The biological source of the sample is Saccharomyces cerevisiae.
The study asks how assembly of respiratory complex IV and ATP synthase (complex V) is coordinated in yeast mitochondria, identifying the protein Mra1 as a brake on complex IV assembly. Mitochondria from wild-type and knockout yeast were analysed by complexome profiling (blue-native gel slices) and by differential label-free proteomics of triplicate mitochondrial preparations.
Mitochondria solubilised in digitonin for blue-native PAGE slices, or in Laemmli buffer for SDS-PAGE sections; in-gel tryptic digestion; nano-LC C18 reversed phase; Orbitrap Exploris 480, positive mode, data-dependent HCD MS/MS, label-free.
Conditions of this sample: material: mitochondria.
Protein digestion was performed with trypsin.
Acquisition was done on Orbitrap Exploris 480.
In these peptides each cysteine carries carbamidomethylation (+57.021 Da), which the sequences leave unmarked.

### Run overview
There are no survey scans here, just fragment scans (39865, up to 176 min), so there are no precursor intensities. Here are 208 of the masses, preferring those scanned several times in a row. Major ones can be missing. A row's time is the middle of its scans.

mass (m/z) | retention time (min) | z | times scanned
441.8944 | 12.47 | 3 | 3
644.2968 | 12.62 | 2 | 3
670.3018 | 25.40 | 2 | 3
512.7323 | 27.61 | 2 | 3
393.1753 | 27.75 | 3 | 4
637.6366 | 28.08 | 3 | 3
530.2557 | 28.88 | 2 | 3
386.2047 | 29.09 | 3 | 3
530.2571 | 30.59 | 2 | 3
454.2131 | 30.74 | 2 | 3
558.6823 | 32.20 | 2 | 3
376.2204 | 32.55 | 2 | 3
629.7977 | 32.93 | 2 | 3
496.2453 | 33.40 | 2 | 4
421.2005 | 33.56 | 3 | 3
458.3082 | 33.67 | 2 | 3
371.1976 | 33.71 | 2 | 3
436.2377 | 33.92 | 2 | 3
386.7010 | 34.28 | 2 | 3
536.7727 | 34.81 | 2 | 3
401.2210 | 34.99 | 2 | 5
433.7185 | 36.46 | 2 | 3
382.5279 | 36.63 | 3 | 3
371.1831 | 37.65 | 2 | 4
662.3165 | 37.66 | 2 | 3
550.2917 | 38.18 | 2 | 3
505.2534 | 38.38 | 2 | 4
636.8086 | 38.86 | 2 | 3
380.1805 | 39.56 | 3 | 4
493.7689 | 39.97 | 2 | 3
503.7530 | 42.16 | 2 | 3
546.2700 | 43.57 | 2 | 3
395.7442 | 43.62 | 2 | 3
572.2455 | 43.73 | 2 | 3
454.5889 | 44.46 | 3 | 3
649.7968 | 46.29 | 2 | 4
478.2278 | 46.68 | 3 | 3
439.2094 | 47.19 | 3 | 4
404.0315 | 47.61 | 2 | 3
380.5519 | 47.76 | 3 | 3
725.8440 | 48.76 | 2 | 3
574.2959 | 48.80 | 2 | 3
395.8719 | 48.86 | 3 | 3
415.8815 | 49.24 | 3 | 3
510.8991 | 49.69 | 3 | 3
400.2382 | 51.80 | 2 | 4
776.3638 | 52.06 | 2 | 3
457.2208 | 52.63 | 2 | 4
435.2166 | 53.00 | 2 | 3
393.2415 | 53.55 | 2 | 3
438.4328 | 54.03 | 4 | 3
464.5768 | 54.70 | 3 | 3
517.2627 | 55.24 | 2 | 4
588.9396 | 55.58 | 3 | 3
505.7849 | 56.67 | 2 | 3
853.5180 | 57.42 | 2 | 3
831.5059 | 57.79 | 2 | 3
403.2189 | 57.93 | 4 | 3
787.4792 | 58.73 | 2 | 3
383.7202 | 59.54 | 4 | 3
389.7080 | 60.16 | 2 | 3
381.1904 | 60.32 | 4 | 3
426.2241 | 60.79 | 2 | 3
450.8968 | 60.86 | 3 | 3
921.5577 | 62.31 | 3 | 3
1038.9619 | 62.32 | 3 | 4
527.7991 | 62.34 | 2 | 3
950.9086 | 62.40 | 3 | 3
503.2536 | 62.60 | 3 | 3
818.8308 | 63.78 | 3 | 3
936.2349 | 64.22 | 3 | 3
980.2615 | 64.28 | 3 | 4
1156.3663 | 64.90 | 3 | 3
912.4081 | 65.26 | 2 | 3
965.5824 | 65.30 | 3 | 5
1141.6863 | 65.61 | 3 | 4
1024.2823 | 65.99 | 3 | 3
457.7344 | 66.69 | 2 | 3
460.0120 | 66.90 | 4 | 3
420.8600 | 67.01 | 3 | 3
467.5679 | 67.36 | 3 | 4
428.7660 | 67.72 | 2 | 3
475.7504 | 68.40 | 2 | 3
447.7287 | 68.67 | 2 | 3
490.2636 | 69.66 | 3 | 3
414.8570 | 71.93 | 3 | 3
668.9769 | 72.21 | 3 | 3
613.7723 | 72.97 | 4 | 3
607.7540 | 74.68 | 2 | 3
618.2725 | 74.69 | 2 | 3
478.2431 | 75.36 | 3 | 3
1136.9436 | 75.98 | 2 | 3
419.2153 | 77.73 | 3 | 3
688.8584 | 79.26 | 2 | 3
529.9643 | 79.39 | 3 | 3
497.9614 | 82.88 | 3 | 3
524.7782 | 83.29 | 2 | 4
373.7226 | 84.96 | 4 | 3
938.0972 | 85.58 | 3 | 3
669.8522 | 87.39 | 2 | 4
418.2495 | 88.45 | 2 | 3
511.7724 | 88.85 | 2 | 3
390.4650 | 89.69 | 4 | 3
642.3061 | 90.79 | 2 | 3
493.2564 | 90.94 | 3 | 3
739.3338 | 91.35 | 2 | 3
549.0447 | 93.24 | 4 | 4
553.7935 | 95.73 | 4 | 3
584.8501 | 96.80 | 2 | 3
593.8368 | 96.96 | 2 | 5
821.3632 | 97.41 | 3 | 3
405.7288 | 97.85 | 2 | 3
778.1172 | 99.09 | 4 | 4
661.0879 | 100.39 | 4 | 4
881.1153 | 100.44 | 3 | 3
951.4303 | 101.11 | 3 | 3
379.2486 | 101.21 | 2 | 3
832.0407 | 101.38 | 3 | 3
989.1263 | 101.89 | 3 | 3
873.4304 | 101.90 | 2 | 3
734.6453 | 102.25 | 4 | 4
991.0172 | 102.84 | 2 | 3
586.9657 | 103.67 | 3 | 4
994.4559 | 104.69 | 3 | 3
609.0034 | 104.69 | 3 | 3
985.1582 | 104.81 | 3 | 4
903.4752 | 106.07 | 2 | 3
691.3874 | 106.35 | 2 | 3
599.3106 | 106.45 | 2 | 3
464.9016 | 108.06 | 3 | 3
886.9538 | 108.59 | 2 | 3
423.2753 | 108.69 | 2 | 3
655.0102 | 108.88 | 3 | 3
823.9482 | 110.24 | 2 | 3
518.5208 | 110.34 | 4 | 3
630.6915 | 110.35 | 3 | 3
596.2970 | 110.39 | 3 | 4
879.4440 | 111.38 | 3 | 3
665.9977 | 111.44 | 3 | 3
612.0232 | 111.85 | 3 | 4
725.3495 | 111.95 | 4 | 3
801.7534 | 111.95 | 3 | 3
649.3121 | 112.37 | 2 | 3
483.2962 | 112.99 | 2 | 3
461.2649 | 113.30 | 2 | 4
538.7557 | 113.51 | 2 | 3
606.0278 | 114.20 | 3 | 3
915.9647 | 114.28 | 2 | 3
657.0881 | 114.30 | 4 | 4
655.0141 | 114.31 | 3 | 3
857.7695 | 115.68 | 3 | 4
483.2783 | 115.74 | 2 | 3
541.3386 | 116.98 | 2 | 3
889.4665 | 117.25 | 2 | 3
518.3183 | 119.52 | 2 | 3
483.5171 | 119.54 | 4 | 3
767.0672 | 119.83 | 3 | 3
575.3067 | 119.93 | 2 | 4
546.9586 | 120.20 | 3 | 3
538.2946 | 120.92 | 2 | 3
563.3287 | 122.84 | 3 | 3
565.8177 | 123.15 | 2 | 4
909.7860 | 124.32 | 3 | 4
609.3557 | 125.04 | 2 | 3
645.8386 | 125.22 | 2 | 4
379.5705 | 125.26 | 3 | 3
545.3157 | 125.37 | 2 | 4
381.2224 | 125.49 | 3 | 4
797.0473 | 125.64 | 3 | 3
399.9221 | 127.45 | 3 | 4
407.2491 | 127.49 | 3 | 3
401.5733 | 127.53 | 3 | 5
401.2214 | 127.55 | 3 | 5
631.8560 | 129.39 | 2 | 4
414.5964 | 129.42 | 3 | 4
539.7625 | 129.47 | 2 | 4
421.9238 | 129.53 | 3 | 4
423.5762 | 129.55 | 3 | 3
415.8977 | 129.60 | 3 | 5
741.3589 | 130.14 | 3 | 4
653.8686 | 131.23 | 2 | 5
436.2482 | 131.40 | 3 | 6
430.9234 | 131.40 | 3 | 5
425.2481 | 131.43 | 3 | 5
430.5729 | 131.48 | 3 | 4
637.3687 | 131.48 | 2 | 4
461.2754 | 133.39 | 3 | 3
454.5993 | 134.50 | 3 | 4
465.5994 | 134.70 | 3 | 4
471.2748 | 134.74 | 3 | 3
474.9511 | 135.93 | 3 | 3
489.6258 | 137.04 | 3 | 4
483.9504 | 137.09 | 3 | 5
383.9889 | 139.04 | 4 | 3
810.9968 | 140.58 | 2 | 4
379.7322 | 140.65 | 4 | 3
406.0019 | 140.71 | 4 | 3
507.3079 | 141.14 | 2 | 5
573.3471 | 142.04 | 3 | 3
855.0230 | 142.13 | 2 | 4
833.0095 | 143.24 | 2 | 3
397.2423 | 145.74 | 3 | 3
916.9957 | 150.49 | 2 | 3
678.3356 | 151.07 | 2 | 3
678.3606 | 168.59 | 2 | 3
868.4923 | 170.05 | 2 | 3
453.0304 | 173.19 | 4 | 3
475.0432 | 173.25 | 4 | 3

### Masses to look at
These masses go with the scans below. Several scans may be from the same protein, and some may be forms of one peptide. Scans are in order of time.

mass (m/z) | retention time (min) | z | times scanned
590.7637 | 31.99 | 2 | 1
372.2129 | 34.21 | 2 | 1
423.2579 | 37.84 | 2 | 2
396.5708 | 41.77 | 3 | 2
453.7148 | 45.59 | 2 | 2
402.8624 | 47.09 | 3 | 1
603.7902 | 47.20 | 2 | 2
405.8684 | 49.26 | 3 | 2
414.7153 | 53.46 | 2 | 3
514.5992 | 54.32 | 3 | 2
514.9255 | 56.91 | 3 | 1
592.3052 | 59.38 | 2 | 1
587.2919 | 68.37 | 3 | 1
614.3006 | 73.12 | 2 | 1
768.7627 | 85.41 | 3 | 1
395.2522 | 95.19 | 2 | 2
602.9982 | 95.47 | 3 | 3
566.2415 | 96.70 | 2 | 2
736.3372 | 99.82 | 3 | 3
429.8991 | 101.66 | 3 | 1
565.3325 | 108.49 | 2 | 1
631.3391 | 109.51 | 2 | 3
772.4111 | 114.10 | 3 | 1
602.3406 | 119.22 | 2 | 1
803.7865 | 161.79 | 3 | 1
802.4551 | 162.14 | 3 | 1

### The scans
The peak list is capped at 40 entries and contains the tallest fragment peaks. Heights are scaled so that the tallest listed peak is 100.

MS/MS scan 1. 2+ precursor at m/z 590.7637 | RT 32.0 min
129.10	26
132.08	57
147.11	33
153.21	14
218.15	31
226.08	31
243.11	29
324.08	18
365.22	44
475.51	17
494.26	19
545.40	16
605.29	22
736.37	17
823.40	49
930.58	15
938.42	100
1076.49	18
Suggested sequence: NQDSNQEFAK, 0.99
From: Dolichyl-diphosphooligosaccharide--protein glycosyltransferase subunit WBP1 (WBP1, P33767)
Matched peaks: 129.10 = y1-H2O; 147.11 = y1; 218.15 = y2; 226.08 = b2-NH3; 243.11 = b2; 365.22 = y3; 494.26 = y4; 605.29 = y5-NH3; 736.37 = y6; 823.40 = y7; 938.42 = y8

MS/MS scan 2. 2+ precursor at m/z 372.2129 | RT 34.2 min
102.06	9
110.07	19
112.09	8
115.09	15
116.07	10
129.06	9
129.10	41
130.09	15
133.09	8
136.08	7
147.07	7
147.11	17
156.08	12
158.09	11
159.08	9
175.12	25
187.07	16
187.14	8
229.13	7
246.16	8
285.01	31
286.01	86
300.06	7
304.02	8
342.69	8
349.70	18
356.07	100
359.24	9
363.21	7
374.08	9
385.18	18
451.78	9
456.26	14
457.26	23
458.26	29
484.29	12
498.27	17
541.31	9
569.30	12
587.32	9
Suggested sequence: [Formyl]-GGKNLAR, 0.85
From: Dolichyl-diphosphooligosaccharide--protein glycosyltransferase subunit WBP1 (WBP1, P33767)
Matched peaks: 112.09 = Imm-R-NH3; 158.09 = y1-NH3; 175.12 = y1; 229.13 = y2-NH3; 246.16 = y2; 359.24 = y3; 363.21 = precursor-H2O 2+; 385.18 = b4; 456.26 = y4-NH3; 498.27 = b5; 541.31 = a6; 569.30 = b6

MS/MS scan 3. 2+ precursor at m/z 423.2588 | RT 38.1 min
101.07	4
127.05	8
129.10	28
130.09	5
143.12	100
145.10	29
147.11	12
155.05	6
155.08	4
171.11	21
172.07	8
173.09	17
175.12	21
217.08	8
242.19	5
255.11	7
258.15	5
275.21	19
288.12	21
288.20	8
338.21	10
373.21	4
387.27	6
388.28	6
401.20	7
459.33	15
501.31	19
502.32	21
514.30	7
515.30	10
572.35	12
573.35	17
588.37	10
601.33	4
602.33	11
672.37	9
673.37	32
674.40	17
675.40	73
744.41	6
Suggested sequence: GLSEAIKK, 0.98
From: Peroxisomal catalase A (CTA1, P15202)
Matched peaks: 129.10 = y1-H2O; 130.09 = y1-NH3; 143.12 = a2; 147.11 = y1; 171.11 = b2; 217.08 = int SE; 242.19 = int IK; 275.21 = y2; 288.12 = int SEA; 338.21 = y6 2+; 401.20 = int LSEA; 459.33 = y4; 588.37 = y5; 675.40 = y6

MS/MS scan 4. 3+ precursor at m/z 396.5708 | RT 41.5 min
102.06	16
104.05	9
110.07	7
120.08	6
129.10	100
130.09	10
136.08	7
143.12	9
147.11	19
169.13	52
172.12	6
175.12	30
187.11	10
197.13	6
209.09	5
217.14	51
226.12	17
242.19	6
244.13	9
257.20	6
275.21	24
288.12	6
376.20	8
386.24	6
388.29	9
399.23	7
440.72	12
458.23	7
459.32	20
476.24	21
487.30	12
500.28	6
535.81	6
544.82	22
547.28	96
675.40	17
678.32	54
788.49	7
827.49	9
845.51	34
Against scan 3, this peptide measures about 342.19 Da heavier. Recurring here: that scan's y1, y2, y4 and y6.
Suggested sequence: VDKGLSEAIKK, 0.99
From: Peroxisomal catalase A (CTA1, P15202)
Matched peaks: 102.06 = Imm-E; 129.10 = y1-H2O; 130.09 = y1-NH3; 147.11 = y1; 187.11 = a2; 257.20 = y2-H2O; 275.21 = y2; 288.12 = int SEA; 386.24 = y7-NH3 2+; 388.29 = y3; 459.32 = y4; 487.30 = y9 2+; 535.81 = y10-H2O 2+; 544.82 = y10 2+; 675.40 = y6; 788.49 = y7; 827.49 = y8-H2O; 845.51 = y8

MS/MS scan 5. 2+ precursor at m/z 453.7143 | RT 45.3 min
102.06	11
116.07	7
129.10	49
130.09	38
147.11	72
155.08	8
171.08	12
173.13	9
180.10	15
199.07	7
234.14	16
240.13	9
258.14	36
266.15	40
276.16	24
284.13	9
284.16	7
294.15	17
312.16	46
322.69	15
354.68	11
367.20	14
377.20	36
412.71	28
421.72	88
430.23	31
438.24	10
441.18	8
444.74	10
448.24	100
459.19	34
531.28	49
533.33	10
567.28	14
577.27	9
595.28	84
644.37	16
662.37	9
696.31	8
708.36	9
Suggested sequence: [Glu->pyro-Glu]-ESLM[Oxidation]ATEK, 0.75
From: Cytochrome c oxidase subunit 13, mitochondrial (COX13, P32799), if the peptide is right
Matched peaks: 102.06 = Imm-E; 129.10 = y1-H2O; 130.09 = y1-NH3; 147.11 = y1; 171.08 = a2; 199.07 = b2; 258.14 = y2-H2O; 276.16 = y2; 284.16 = a3; 294.15 = b3-H2O; 312.16 = b3; 322.69 = y6-CH4SO 2+; 354.68 = y6 2+; 377.20 = y3; 421.72 = precursor-CH4SO 2+; 430.23 = y4-H2O; 441.18 = b4-H2O; 448.24 = y4; 459.19 = b4; 531.28 = y5-CH4SO; 567.28 = b6-CH4SO; 577.27 = y5-H2O; 595.28 = y5; 644.37 = y6-CH4SO; 708.36 = y6

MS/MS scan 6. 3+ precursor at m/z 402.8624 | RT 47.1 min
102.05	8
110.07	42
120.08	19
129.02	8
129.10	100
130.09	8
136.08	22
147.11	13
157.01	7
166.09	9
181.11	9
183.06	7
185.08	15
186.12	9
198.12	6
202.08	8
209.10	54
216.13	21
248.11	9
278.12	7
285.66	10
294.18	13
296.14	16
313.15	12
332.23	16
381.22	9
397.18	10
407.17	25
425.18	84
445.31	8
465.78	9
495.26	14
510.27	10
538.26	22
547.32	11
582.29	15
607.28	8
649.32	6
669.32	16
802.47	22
Suggested sequence: HASELSSNSKF, 0.99
From: Peroxisomal catalase A (CTA1, P15202)
Matched peaks: 102.05 = Imm-E; 110.07 = Imm-H; 120.08 = Imm-F; 166.09 = y1; 181.11 = a2; 198.12 = int SK-H2O; 202.08 = int SN; 209.10 = b2; 216.13 = int SK; 278.12 = b3-H2O; 294.18 = y2; 296.14 = b3; 313.15 = b6 2+; 381.22 = y3; 397.18 = a4; 407.17 = b4-H2O; 425.18 = b4; 495.26 = y4; 510.27 = a5; 538.26 = b5; 582.29 = y5; 607.28 = b6-H2O; 669.32 = y6

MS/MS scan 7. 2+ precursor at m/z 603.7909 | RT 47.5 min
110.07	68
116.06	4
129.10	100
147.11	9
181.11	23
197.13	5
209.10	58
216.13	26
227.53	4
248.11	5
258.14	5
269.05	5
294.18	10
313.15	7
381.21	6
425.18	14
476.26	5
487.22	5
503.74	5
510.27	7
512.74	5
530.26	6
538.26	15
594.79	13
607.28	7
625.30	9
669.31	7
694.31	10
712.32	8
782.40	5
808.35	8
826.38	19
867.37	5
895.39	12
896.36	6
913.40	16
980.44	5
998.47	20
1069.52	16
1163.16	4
The same neutral mass as scan 6, in a different charge state and at about the same time. Shared peaks include scan 6's b2, b4, b5, b6 2+, y2, y3 and y6.
Suggested sequence: HASELSSNSKF, 0.99
From: Peroxisomal catalase A (CTA1, P15202)
Matched peaks: 110.07 = Imm-H; 181.11 = a2; 209.10 = b2; 216.13 = int SK; 294.18 = y2; 313.15 = b6 2+; 381.21 = y3; 425.18 = b4; 510.27 = a5; 512.74 = b10-NH3 2+; 538.26 = b5; 594.79 = precursor-H2O 2+; 607.28 = b6-H2O; 625.30 = b6; 669.31 = y6; 694.31 = b7-H2O; 712.32 = b7; 782.40 = y7; 808.35 = b8-H2O; 826.38 = b8; 895.39 = b9-H2O; 896.36 = b9-NH3; 913.40 = b9; 998.47 = y9; 1069.52 = y10

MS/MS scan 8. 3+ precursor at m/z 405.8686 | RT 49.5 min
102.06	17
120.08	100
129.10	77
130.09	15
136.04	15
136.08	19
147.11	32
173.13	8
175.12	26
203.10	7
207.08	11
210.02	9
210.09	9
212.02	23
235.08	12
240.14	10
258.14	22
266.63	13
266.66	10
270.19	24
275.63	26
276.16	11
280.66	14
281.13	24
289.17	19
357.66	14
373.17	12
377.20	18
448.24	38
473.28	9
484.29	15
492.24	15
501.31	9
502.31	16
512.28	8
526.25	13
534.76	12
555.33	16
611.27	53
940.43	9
Suggested sequence: FKESLM[Dioxidation]ATEK, 0.90
From: Cytochrome c oxidase subunit 13, mitochondrial (COX13, P32799)
Matched peaks: 102.06 = Imm-E; 120.08 = Imm-F; 129.10 = y1-H2O; 130.09 = y1-NH3; 147.11 = y1; 207.08 = int M[Dioxidation]A-CO; 235.08 = int M[Dioxidation]A; 258.14 = y2-H2O; 377.20 = y3; 448.24 = y4; 492.24 = b4; 534.76 = y9 2+; 611.27 = y5; 940.43 = b8

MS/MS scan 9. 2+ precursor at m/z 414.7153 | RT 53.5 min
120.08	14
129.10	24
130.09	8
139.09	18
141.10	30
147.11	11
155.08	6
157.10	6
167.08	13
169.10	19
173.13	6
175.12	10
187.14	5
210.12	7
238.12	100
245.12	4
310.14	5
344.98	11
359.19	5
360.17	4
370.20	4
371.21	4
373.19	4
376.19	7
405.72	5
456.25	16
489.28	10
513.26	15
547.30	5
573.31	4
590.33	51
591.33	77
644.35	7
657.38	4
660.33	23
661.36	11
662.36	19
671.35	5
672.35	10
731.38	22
Suggested sequence: PAFGPPDK, 0.99
From: Cytochrome c oxidase subunit 13, mitochondrial (COX13, P32799)
Matched peaks: 120.08 = Imm-F; 129.10 = y1-H2O; 130.09 = y1-NH3; 141.10 = a2; 147.11 = y1; 169.10 = b2; 310.14 = int PPD; 359.19 = y3; 373.19 = b4; 405.72 = precursor-H2O 2+; 456.25 = y4; 513.26 = y5; 660.33 = y6; 731.38 = y7

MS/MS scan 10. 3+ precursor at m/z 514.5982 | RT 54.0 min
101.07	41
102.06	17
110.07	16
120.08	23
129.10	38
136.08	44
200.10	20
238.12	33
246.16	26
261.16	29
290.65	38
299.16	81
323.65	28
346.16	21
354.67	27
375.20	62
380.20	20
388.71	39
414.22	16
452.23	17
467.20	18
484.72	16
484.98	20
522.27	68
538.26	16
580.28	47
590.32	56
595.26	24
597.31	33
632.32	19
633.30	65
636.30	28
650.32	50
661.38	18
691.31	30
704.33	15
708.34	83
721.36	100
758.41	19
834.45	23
Suggested sequence: LSHNQQLAQFNNK, 0.99
From: Presequence translocated-associated motor subunit PAM17, mitochondrial (PAM17, P36147)
Matched peaks: 101.07 = Imm-Q; 110.07 = Imm-H; 120.08 = Imm-F; 129.10 = y1-H2O; 200.10 = int AQ; 261.16 = y2; 290.65 = b5 2+; 346.16 = b6-NH3 2+; 354.67 = b6 2+; 375.20 = y3; 452.23 = b4; 467.20 = int SHNQ; 522.27 = y4; 580.28 = b5; 632.32 = b11-H2O 2+; 633.30 = y5-NH3; 650.32 = y5; 691.31 = b6-NH3; 704.33 = y6-NH3; 708.34 = b6; 721.36 = y6; 834.45 = y7

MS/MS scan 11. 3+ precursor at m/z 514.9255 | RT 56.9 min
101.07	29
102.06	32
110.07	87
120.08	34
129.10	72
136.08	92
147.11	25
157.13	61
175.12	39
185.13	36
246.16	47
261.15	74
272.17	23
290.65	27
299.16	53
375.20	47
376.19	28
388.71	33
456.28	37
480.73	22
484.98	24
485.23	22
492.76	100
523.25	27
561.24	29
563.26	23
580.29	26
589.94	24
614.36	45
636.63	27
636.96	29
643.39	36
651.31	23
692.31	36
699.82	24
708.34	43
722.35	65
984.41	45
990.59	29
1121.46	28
Relative to scan 10, the neutral mass is about 0.98 Da heavier. The peaks in common include scan 10's b5, b5 2+, b6 and y2. Moved by the same mass: scan 10's y3 to 376.19, y4 to 523.25, y5 to 651.31, y6 to 722.35.
Suggested sequence: LSHNQQLAQFN[Deamidated]NK, 0.80; else LSHNQQLAQ[Deamidated]FNNK, 0.10
The fragments leave the site open.
From: Presequence translocated-associated motor subunit PAM17, mitochondrial (PAM17, P36147)
Matched peaks (top candidate): 101.07 = Imm-Q; 110.07 = Imm-H; 120.08 = Imm-F; 129.10 = y1-H2O; 147.11 = y1; 261.15 = y2; 290.65 = b5 2+; 376.19 = y3; 523.25 = y4; 563.26 = b5-NH3; 580.29 = b5; 651.31 = y5; 708.34 = b6; 722.35 = y6

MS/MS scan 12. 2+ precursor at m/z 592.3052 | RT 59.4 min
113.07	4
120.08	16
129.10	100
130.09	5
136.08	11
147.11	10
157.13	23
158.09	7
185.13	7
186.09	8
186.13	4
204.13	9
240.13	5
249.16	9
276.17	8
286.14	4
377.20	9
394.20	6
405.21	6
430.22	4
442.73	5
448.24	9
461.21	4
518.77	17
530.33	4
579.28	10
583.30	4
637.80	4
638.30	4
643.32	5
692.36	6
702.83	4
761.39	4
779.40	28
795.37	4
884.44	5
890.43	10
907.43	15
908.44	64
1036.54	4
Compared with scan 8, the neutral mass is about 31.99 Da lighter. Shared peaks include that scan's y1, y3 and y4. Shifted by that mass, divided by the ion's charge: that scan's b8 to 908.44, y5 to 579.28, y9 2+ to 518.77.
Suggested sequence: FKESLMATEK, 0.99
From: Cytochrome c oxidase subunit 13, mitochondrial (COX13, P32799)
Matched peaks: 120.08 = Imm-F; 129.10 = y1-H2O; 130.09 = y1-NH3; 147.11 = y1; 276.17 = b2; 377.20 = y3; 405.21 = b3; 430.22 = y4-H2O; 448.24 = y4; 461.21 = int ESLM; 518.77 = y9 2+; 579.28 = y5; 583.30 = precursor-H2O 2+; 692.36 = y6; 761.39 = y7-H2O; 779.40 = y7; 908.44 = b8; 1036.54 = y9

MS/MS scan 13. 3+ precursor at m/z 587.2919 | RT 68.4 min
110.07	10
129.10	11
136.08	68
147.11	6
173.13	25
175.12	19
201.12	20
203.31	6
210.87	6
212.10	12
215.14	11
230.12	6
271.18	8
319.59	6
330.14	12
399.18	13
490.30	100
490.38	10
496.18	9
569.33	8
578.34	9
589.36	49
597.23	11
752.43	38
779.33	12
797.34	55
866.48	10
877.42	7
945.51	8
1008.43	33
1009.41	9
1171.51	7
Suggested sequence: TVTHQDDPNYVTTLR, 0.99
From: Mitochondrial distribution and morphology protein 32 (MDM32, Q12171)
Matched peaks: 110.07 = Imm-H; 136.08 = Imm-Y; 173.13 = a2; 175.12 = y1; 201.12 = b2; 212.10 = int PN; 215.14 = int TL; 271.18 = y2-NH3; 399.18 = b7 2+; 490.30 = y4; 496.18 = int HQDD; 589.36 = y5; 752.43 = y6; 779.33 = b7-H2O; 797.34 = b7; 866.48 = y7; 945.51 = y8-H2O; 1008.43 = b9; 1171.51 = b10

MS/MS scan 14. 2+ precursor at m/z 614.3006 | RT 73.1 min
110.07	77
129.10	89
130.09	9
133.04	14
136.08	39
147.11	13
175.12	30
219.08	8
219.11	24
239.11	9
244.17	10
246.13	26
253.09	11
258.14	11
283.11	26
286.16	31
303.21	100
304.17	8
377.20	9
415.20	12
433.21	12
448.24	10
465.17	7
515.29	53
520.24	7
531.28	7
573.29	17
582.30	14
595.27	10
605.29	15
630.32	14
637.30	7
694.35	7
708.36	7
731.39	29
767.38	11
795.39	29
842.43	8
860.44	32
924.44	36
Compared with scan 12, this peptide measures about 43.99 Da heavier. Shared peaks include scan 12's y1, y3 and y4.
Suggested sequence: [Formyl]-FKESLM[Oxidation]ATEK, 0.80; else FK[Formyl]ESLM[Oxidation]ATEK, 0.05
The fragments leave the site open.
From: Cytochrome c oxidase subunit 13, mitochondrial (COX13, P32799)
Matched peaks (top candidate): 129.10 = y1-H2O; 130.09 = y1-NH3; 147.11 = y1; 258.14 = y2-H2O; 286.16 = b2-H2O; 304.17 = b2; 377.20 = y3; 415.20 = b3-H2O; 433.21 = b3; 448.24 = y4; 520.24 = b4; 531.28 = y5-CH4SO; 582.30 = precursor-CH4SO 2+; 595.27 = y5; 605.29 = precursor-H2O 2+; 708.36 = y6; 731.39 = y7-CH4SO; 795.39 = y7; 860.44 = y8-CH4SO; 924.44 = y8

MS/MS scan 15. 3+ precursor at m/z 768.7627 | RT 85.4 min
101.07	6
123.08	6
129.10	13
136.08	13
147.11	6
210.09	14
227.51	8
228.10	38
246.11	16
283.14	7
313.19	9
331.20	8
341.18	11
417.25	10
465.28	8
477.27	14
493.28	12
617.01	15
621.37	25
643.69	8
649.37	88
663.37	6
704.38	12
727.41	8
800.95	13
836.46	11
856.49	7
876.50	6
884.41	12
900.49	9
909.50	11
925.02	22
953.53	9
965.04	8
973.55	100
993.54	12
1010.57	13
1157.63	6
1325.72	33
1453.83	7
Suggested sequence: ASSLPPNALKPAFGPPDKVAAQK, 0.99
From: Cytochrome c oxidase subunit 13, mitochondrial (COX13, P32799)
Matched peaks: 101.07 = Imm-Q; 129.10 = y1-H2O; 147.11 = y1; 228.10 = b3-H2O; 246.11 = b3; 283.14 = int PNA; 341.18 = b4-H2O; 417.25 = y4; 477.27 = y9 2+; 493.28 = int PPNAL; 621.37 = int PPNALK; 663.37 = y13 2+; 727.41 = y14 2+; 856.49 = y8; 876.50 = y17 2+; 925.02 = y18 2+; 953.53 = y9; 965.04 = y19-NH3 2+; 973.55 = y19 2+; 993.54 = y10-NH3; 1010.57 = y10; 1157.63 = y11; 1325.72 = y13; 1453.83 = y14

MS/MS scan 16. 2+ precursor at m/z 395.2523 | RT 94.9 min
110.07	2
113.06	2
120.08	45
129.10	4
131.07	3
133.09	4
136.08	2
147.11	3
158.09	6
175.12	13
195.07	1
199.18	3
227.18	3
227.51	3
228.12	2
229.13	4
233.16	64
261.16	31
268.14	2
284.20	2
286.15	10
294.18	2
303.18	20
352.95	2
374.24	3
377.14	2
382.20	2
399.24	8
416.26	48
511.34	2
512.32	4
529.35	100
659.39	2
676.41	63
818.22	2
Suggested sequence: IFILGAR, 0.99
From: Protein MSS51, mitochondrial (MSS51, P32335)
Matched peaks: 120.08 = Imm-F; 158.09 = y1-NH3; 175.12 = y1; 199.18 = int IL-CO; 227.18 = int IL; 229.13 = y2-NH3; 233.16 = a2; 261.16 = b2; 284.20 = int ILG; 286.15 = y3-NH3; 303.18 = y3; 374.24 = b3; 399.24 = y4-NH3; 416.26 = y4; 512.32 = y5-NH3; 529.35 = y5; 659.39 = y6-NH3; 676.41 = y6

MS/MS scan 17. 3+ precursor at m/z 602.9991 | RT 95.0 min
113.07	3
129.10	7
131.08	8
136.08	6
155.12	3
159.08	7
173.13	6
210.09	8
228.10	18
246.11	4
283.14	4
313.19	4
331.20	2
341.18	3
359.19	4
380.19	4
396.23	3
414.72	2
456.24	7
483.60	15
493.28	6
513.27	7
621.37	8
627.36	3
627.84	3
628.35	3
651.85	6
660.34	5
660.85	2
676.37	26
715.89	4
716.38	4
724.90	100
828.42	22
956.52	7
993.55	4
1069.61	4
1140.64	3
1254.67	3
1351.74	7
Relative to scan 15, this peptide measures about 497.29 Da lighter. Recurring here: that scan's b3. Shifted by that mass, divided by the ion's charge: that scan's y10 to 513.27 (y5 here), y11 to 660.34 (y6 here), y13 to 828.42 (y8 here), y13 2+ to 414.72 (y8 2+ here), y14 to 956.52 (y9 here).
Suggested sequence: ASSLPPNALKPAFGPPDK, 0.99
From: Cytochrome c oxidase subunit 13, mitochondrial (COX13, P32799)
Matched peaks: 129.10 = y1-H2O; 131.08 = a2; 159.08 = b2; 228.10 = b3-H2O; 246.11 = b3; 283.14 = int PNA; 331.20 = a4; 341.18 = b4-H2O; 359.19 = b4; 380.19 = int PPNA; 396.23 = int PNAL; 414.72 = y8 2+; 456.24 = b5; 493.28 = int PPNAL; 513.27 = y5; 621.37 = int PPNALK; 627.84 = y12 2+; 660.34 = y6; 676.37 = b14 2+; 715.89 = b15-H2O 2+; 716.38 = b15-NH3 2+; 724.90 = b15 2+; 828.42 = y8; 956.52 = y9; 1069.61 = y10; 1140.64 = y11; 1254.67 = y12; 1351.74 = b14

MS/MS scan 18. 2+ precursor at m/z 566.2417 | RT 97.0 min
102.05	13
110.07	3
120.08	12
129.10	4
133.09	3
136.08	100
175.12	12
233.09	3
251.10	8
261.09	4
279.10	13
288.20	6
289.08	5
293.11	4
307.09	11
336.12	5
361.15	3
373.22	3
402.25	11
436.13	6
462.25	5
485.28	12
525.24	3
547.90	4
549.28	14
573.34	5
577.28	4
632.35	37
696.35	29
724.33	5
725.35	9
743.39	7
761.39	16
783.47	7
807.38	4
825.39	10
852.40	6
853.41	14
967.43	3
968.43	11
Suggested sequence: [Formyl]-DYEFM[Oxidation]NIR, 0.85
From: Cytochrome c oxidase subunit 13, mitochondrial (COX13, P32799)
Matched peaks: 102.05 = Imm-E; 120.08 = Imm-F; 136.08 = Imm-Y; 175.12 = y1; 279.10 = a2; 288.20 = y2; 289.08 = b2-H2O; 293.11 = int YE; 307.09 = b2; 402.25 = y3; 436.13 = b3; 485.28 = y4-CH4SO; 549.28 = y4; 632.35 = y5-CH4SO; 696.35 = y5; 761.39 = y6-CH4SO; 807.38 = y6-H2O; 825.39 = y6

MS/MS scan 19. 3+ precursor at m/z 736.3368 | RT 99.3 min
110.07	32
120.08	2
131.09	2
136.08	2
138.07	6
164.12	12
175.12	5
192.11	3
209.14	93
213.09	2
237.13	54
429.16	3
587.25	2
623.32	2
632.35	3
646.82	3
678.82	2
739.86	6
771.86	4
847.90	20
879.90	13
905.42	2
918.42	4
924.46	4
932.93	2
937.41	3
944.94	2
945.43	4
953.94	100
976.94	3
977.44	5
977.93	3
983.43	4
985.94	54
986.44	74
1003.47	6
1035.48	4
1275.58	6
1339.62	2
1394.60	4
Suggested sequence: HVPDSEWPRDYEFM[Oxidation]NIR, 0.90
From: Cytochrome c oxidase subunit 13, mitochondrial (COX13, P32799)
Matched peaks: 110.07 = Imm-H; 120.08 = Imm-F; 136.08 = Imm-Y; 175.12 = y1; 209.14 = a2; 213.09 = int PD; 237.13 = b2; 429.16 = int PDSE; 632.35 = y5-CH4SO; 646.82 = y10-CH4SO 2+; 678.82 = y10 2+; 739.86 = y11-CH4SO 2+; 771.86 = y11 2+; 847.90 = y13-CH4SO 2+; 879.90 = y13 2+; 905.42 = y14-CH4SO 2+; 924.46 = y7-CH4SO; 937.41 = y14 2+; 953.94 = y15-CH4SO 2+; 976.94 = y15-H2O 2+; 977.44 = y15-H2O 2+ 13C; 985.94 = y15 2+; 986.44 = y15 2+ 13C; 1003.47 = y16-CH4SO 2+; 1035.48 = y16 2+; 1339.62 = y10-NH3

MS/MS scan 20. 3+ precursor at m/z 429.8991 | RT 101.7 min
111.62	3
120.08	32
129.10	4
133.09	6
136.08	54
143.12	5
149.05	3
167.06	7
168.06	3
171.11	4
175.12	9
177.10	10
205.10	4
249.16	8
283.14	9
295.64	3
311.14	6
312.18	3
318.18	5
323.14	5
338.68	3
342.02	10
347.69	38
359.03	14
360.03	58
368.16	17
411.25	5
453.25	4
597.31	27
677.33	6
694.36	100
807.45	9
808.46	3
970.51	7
Suggested sequence: IGFYLPGEVHR, 0.99
From: Mitochondrial translation factor ATP22 (ATP22, P50273)
Matched peaks: 120.08 = Imm-F; 136.08 = Imm-Y; 143.12 = a2; 171.11 = b2; 175.12 = y1; 177.10 = int GF-CO; 205.10 = int GF; 283.14 = int FY-CO; 311.14 = int FY; 312.18 = y2; 318.18 = b3; 338.68 = y6-H2O 2+; 347.69 = y6 2+; 368.16 = int GFY; 411.25 = y3; 597.31 = y5; 694.36 = y6; 807.45 = y7; 970.51 = y8

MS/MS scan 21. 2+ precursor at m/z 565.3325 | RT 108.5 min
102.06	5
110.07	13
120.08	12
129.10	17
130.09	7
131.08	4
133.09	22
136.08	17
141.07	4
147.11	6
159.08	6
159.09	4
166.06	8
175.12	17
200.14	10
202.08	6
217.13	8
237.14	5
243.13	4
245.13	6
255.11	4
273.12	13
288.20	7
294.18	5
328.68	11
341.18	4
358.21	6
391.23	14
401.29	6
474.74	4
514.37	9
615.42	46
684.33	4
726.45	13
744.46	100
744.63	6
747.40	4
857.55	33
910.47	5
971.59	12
Suggested sequence: ASNIETILLR, 0.99
From: Mitochondrial distribution and morphology protein 32 (MDM32, Q12171)
Matched peaks: 102.06 = Imm-E; 131.08 = a2; 141.07 = b2-H2O; 159.08 = b2; 175.12 = y1; 202.08 = int SN; 243.13 = int IE; 273.12 = b3; 288.20 = y2; 401.29 = y3; 514.37 = y4; 615.42 = y5; 726.45 = y6-H2O; 744.46 = y6; 857.55 = y7; 971.59 = y8

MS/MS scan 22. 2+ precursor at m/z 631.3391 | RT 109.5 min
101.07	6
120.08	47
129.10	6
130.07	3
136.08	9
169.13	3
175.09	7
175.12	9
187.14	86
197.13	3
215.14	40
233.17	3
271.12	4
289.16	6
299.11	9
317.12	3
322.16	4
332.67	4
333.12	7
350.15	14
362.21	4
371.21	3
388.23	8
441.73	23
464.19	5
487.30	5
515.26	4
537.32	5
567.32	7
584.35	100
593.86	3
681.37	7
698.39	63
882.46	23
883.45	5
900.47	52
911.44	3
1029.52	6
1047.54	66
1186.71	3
Suggested sequence: TLFW[Oxidation]NPVVNR, 0.90
From: Cytochrome c oxidase subunit 13, mitochondrial (COX13, P32799)
Matched peaks: 120.08 = Imm-F; 175.12 = y1; 187.14 = a2; 197.13 = b2-H2O; 215.14 = b2; 289.16 = y2; 317.12 = int W[Oxidation]N; 322.16 = int FW[Oxidation]-CO; 350.15 = int FW[Oxidation]; 362.21 = b3; 371.21 = y3-NH3; 388.23 = y3; 464.19 = int FW[Oxidation]N; 487.30 = y4; 567.32 = y5-NH3; 584.35 = y5; 681.37 = y6-NH3; 698.39 = y6; 883.45 = y7-NH3; 900.47 = y7; 1047.54 = y8

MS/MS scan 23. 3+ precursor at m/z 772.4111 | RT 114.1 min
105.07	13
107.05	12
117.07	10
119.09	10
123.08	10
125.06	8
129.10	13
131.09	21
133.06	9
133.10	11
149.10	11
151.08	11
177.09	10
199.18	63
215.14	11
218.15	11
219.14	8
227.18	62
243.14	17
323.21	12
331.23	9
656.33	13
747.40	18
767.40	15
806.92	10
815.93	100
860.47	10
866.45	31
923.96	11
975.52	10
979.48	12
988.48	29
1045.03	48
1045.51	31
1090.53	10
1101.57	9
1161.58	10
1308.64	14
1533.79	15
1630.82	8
Suggested sequence: ILLEDTPPKFADDLSNSQLAK, 0.99
From: Cytochrome c oxidase assembly protein COX20, mitochondrial (COX20, Q04935)
Matched peaks: 129.10 = y1-H2O; 199.18 = a2; 215.14 = int LE-CO; 218.15 = y2; 227.18 = b2; 243.14 = int LE; 323.21 = int PPK; 331.23 = y3; 747.40 = y7; 767.40 = y14 2+; 806.92 = y15-H2O 2+; 815.93 = y15 2+; 866.45 = y16 2+; 923.96 = y17 2+; 979.48 = y18-H2O 2+; 988.48 = y18 2+; 1045.03 = y19 2+; 1090.53 = y10; 1101.57 = y20 2+; 1161.58 = y11; 1308.64 = y12; 1533.79 = y14

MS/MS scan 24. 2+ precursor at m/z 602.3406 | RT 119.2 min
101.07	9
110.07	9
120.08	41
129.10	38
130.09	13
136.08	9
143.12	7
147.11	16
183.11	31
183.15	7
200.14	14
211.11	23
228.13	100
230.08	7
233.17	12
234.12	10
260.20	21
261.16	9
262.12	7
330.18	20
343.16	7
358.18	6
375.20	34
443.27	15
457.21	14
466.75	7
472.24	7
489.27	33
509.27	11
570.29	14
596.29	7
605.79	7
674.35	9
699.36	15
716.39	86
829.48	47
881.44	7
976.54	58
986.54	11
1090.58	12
Suggested sequence: LNFININDLK, 0.99
From: Mitochondrial distribution and morphology protein 32 (MDM32, Q12171)
Matched peaks: 120.08 = Imm-F; 129.10 = y1-H2O; 130.09 = y1-NH3; 147.11 = y1; 200.14 = a2; 211.11 = b2-NH3; 228.13 = b2; 230.08 = int ND; 233.17 = int FI-CO; 234.12 = int NF-CO; 260.20 = y2; 261.16 = int FI; 262.12 = int NF; 343.16 = int IND; 358.18 = b3-NH3; 375.20 = b3; 457.21 = int NIND; 472.24 = y4-NH3; 489.27 = y4; 699.36 = y6-NH3; 716.39 = y6; 829.48 = y7; 976.54 = y8; 1090.58 = y9

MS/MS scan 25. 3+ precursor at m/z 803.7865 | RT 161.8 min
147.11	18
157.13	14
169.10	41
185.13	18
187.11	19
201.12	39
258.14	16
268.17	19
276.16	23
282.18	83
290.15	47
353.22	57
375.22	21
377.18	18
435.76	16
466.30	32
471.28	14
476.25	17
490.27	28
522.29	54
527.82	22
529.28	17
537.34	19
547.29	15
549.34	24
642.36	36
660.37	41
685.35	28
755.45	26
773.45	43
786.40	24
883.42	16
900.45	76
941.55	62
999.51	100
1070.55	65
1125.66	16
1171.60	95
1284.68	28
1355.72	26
Suggested sequence: ISVW[Trp->Kynurenin]VALPAIALTAVNTYFVEK, 0.90
From: Cytochrome c oxidase subunit 13, mitochondrial (COX13, P32799)
Matched peaks: 147.11 = y1; 157.13 = int AL-CO; 169.10 = int PA; 185.13 = int AL; 187.11 = int SV; 201.12 = b2; 258.14 = y2-H2O; 276.16 = y2; 282.18 = b3-H2O; 290.15 = int VW[Trp->Kynurenin]; 353.22 = int ALPA; 375.22 = y3; 377.18 = int SVW[Trp->Kynurenin]; 466.30 = int PAIAL; 476.25 = int SVW[Trp->Kynurenin]V; 490.27 = b4; 522.29 = y4; 642.36 = b6-H2O; 660.37 = b6; 685.35 = y5; 755.45 = b7-H2O; 773.45 = b7; 786.40 = y6; 883.42 = y7-NH3; 900.45 = y7; 941.55 = b9; 999.51 = y8; 1070.55 = y9; 1125.66 = b11; 1171.60 = y10; 1284.68 = y11; 1355.72 = y12

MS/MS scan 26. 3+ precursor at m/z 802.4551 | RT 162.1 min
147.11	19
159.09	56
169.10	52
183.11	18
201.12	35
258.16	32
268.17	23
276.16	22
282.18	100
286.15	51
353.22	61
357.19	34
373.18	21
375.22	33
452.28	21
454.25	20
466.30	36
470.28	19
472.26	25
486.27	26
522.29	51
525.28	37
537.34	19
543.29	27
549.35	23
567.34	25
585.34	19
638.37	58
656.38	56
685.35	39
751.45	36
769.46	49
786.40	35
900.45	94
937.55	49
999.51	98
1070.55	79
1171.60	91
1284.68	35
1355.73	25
Against scan 25, the neutral mass is about 3.99 Da lighter. Recurring here: scan 25's y5, y6, y7, y8, y9, y10, y11 and y12. Moved by the same mass: that scan's b4 to 486.27, b6 to 656.38, b7 to 769.46, b9 to 937.55.
Suggested sequence: ISVWVALPAIALTAVNTYFVEK, 0.99
From: Cytochrome c oxidase subunit 13, mitochondrial (COX13, P32799)
Matched peaks: 147.11 = y1; 159.09 = Imm-W; 169.10 = int PA; 183.11 = b2-H2O; 201.12 = b2; 258.16 = int VW-CO; 276.16 = y2; 282.18 = b3-H2O; 286.15 = int VW; 353.22 = int ALPA; 357.19 = int WVA; 373.18 = int SVW; 375.22 = y3; 466.30 = int PAIAL; 470.28 = int WVAL; 472.26 = int SVWV; 486.27 = b4; 522.29 = y4; 585.34 = b5; 638.37 = b6-H2O; 656.38 = b6; 685.35 = y5; 751.45 = b7-H2O; 769.46 = b7; 786.40 = y6; 900.45 = y7; 937.55 = b9; 999.51 = y8; 1070.55 = y9; 1171.60 = y10; 1284.68 = y11; 1355.73 = y12

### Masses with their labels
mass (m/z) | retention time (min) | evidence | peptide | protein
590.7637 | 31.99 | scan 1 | NQDSNQEFAK | WBP1
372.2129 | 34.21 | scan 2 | [Formyl]-GGKNLAR | WBP1
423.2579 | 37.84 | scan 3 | GLSEAIKK | CTA1
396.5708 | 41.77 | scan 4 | VDKGLSEAIKK | CTA1
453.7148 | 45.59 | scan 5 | [Glu->pyro-Glu]-ESLM[Oxidation]ATEK (uncertain) | COX13, if the peptide is right
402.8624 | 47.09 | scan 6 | HASELSSNSKF | CTA1
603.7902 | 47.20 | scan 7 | HASELSSNSKF | CTA1
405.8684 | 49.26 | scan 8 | FKESLM[Dioxidation]ATEK | COX13
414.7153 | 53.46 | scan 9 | PAFGPPDK | COX13
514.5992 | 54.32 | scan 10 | LSHNQQLAQFNNK | PAM17
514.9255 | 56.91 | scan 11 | LSHNQQLAQFN[Deamidated]NK (site uncertain) | PAM17
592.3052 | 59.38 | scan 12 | FKESLMATEK | COX13
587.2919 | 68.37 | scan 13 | TVTHQDDPNYVTTLR | MDM32
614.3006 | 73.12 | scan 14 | [Formyl]-FKESLM[Oxidation]ATEK (site uncertain) | COX13
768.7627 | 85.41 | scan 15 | ASSLPPNALKPAFGPPDKVAAQK | COX13
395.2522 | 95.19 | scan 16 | IFILGAR | MSS51
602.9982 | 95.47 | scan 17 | ASSLPPNALKPAFGPPDK | COX13
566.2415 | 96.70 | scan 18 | [Formyl]-DYEFM[Oxidation]NIR | COX13
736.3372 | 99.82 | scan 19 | HVPDSEWPRDYEFM[Oxidation]NIR | COX13
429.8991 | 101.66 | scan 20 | IGFYLPGEVHR | ATP22
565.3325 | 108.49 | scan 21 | ASNIETILLR | MDM32
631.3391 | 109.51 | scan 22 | TLFW[Oxidation]NPVVNR | COX13
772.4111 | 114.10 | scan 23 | ILLEDTPPKFADDLSNSQLAK | COX20
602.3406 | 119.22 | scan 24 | LNFININDLK | MDM32
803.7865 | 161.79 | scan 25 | ISVW[Trp->Kynurenin]VALPAIALTAVNTYFVEK | COX13
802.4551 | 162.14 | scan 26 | ISVWVALPAIALTAVNTYFVEK | COX13

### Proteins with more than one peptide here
- Scans 1 and 2: 2 peptides of Dolichyl-diphosphooligosaccharide--protein glycosyltransferase subunit WBP1 (WBP1, P33767). These scans cover residues 86-92 and 242-251 of its 430 residues.
- Scans 3, 4, 6 and 7: 3 peptides of Peroxisomal catalase A (CTA1, P15202). These scans cover residues 489-499 and 505-515 of its 515 residues.
- Scans 8, 9, 12, 14, 15, 17, 18, 19, 22, 25 and 26: 8 peptides of Cytochrome c oxidase subunit 13, mitochondrial (COX13, P32799). These scans cover residues 10-42, 54-75, 86-102 and 114-123 of its 129 residues. Scan 5 may belong here too.
- Scans 13, 21 and 24: 3 peptides of Mitochondrial distribution and morphology protein 32 (MDM32, Q12171). These scans cover residues 73-82 and 383-407 of its 622 residues.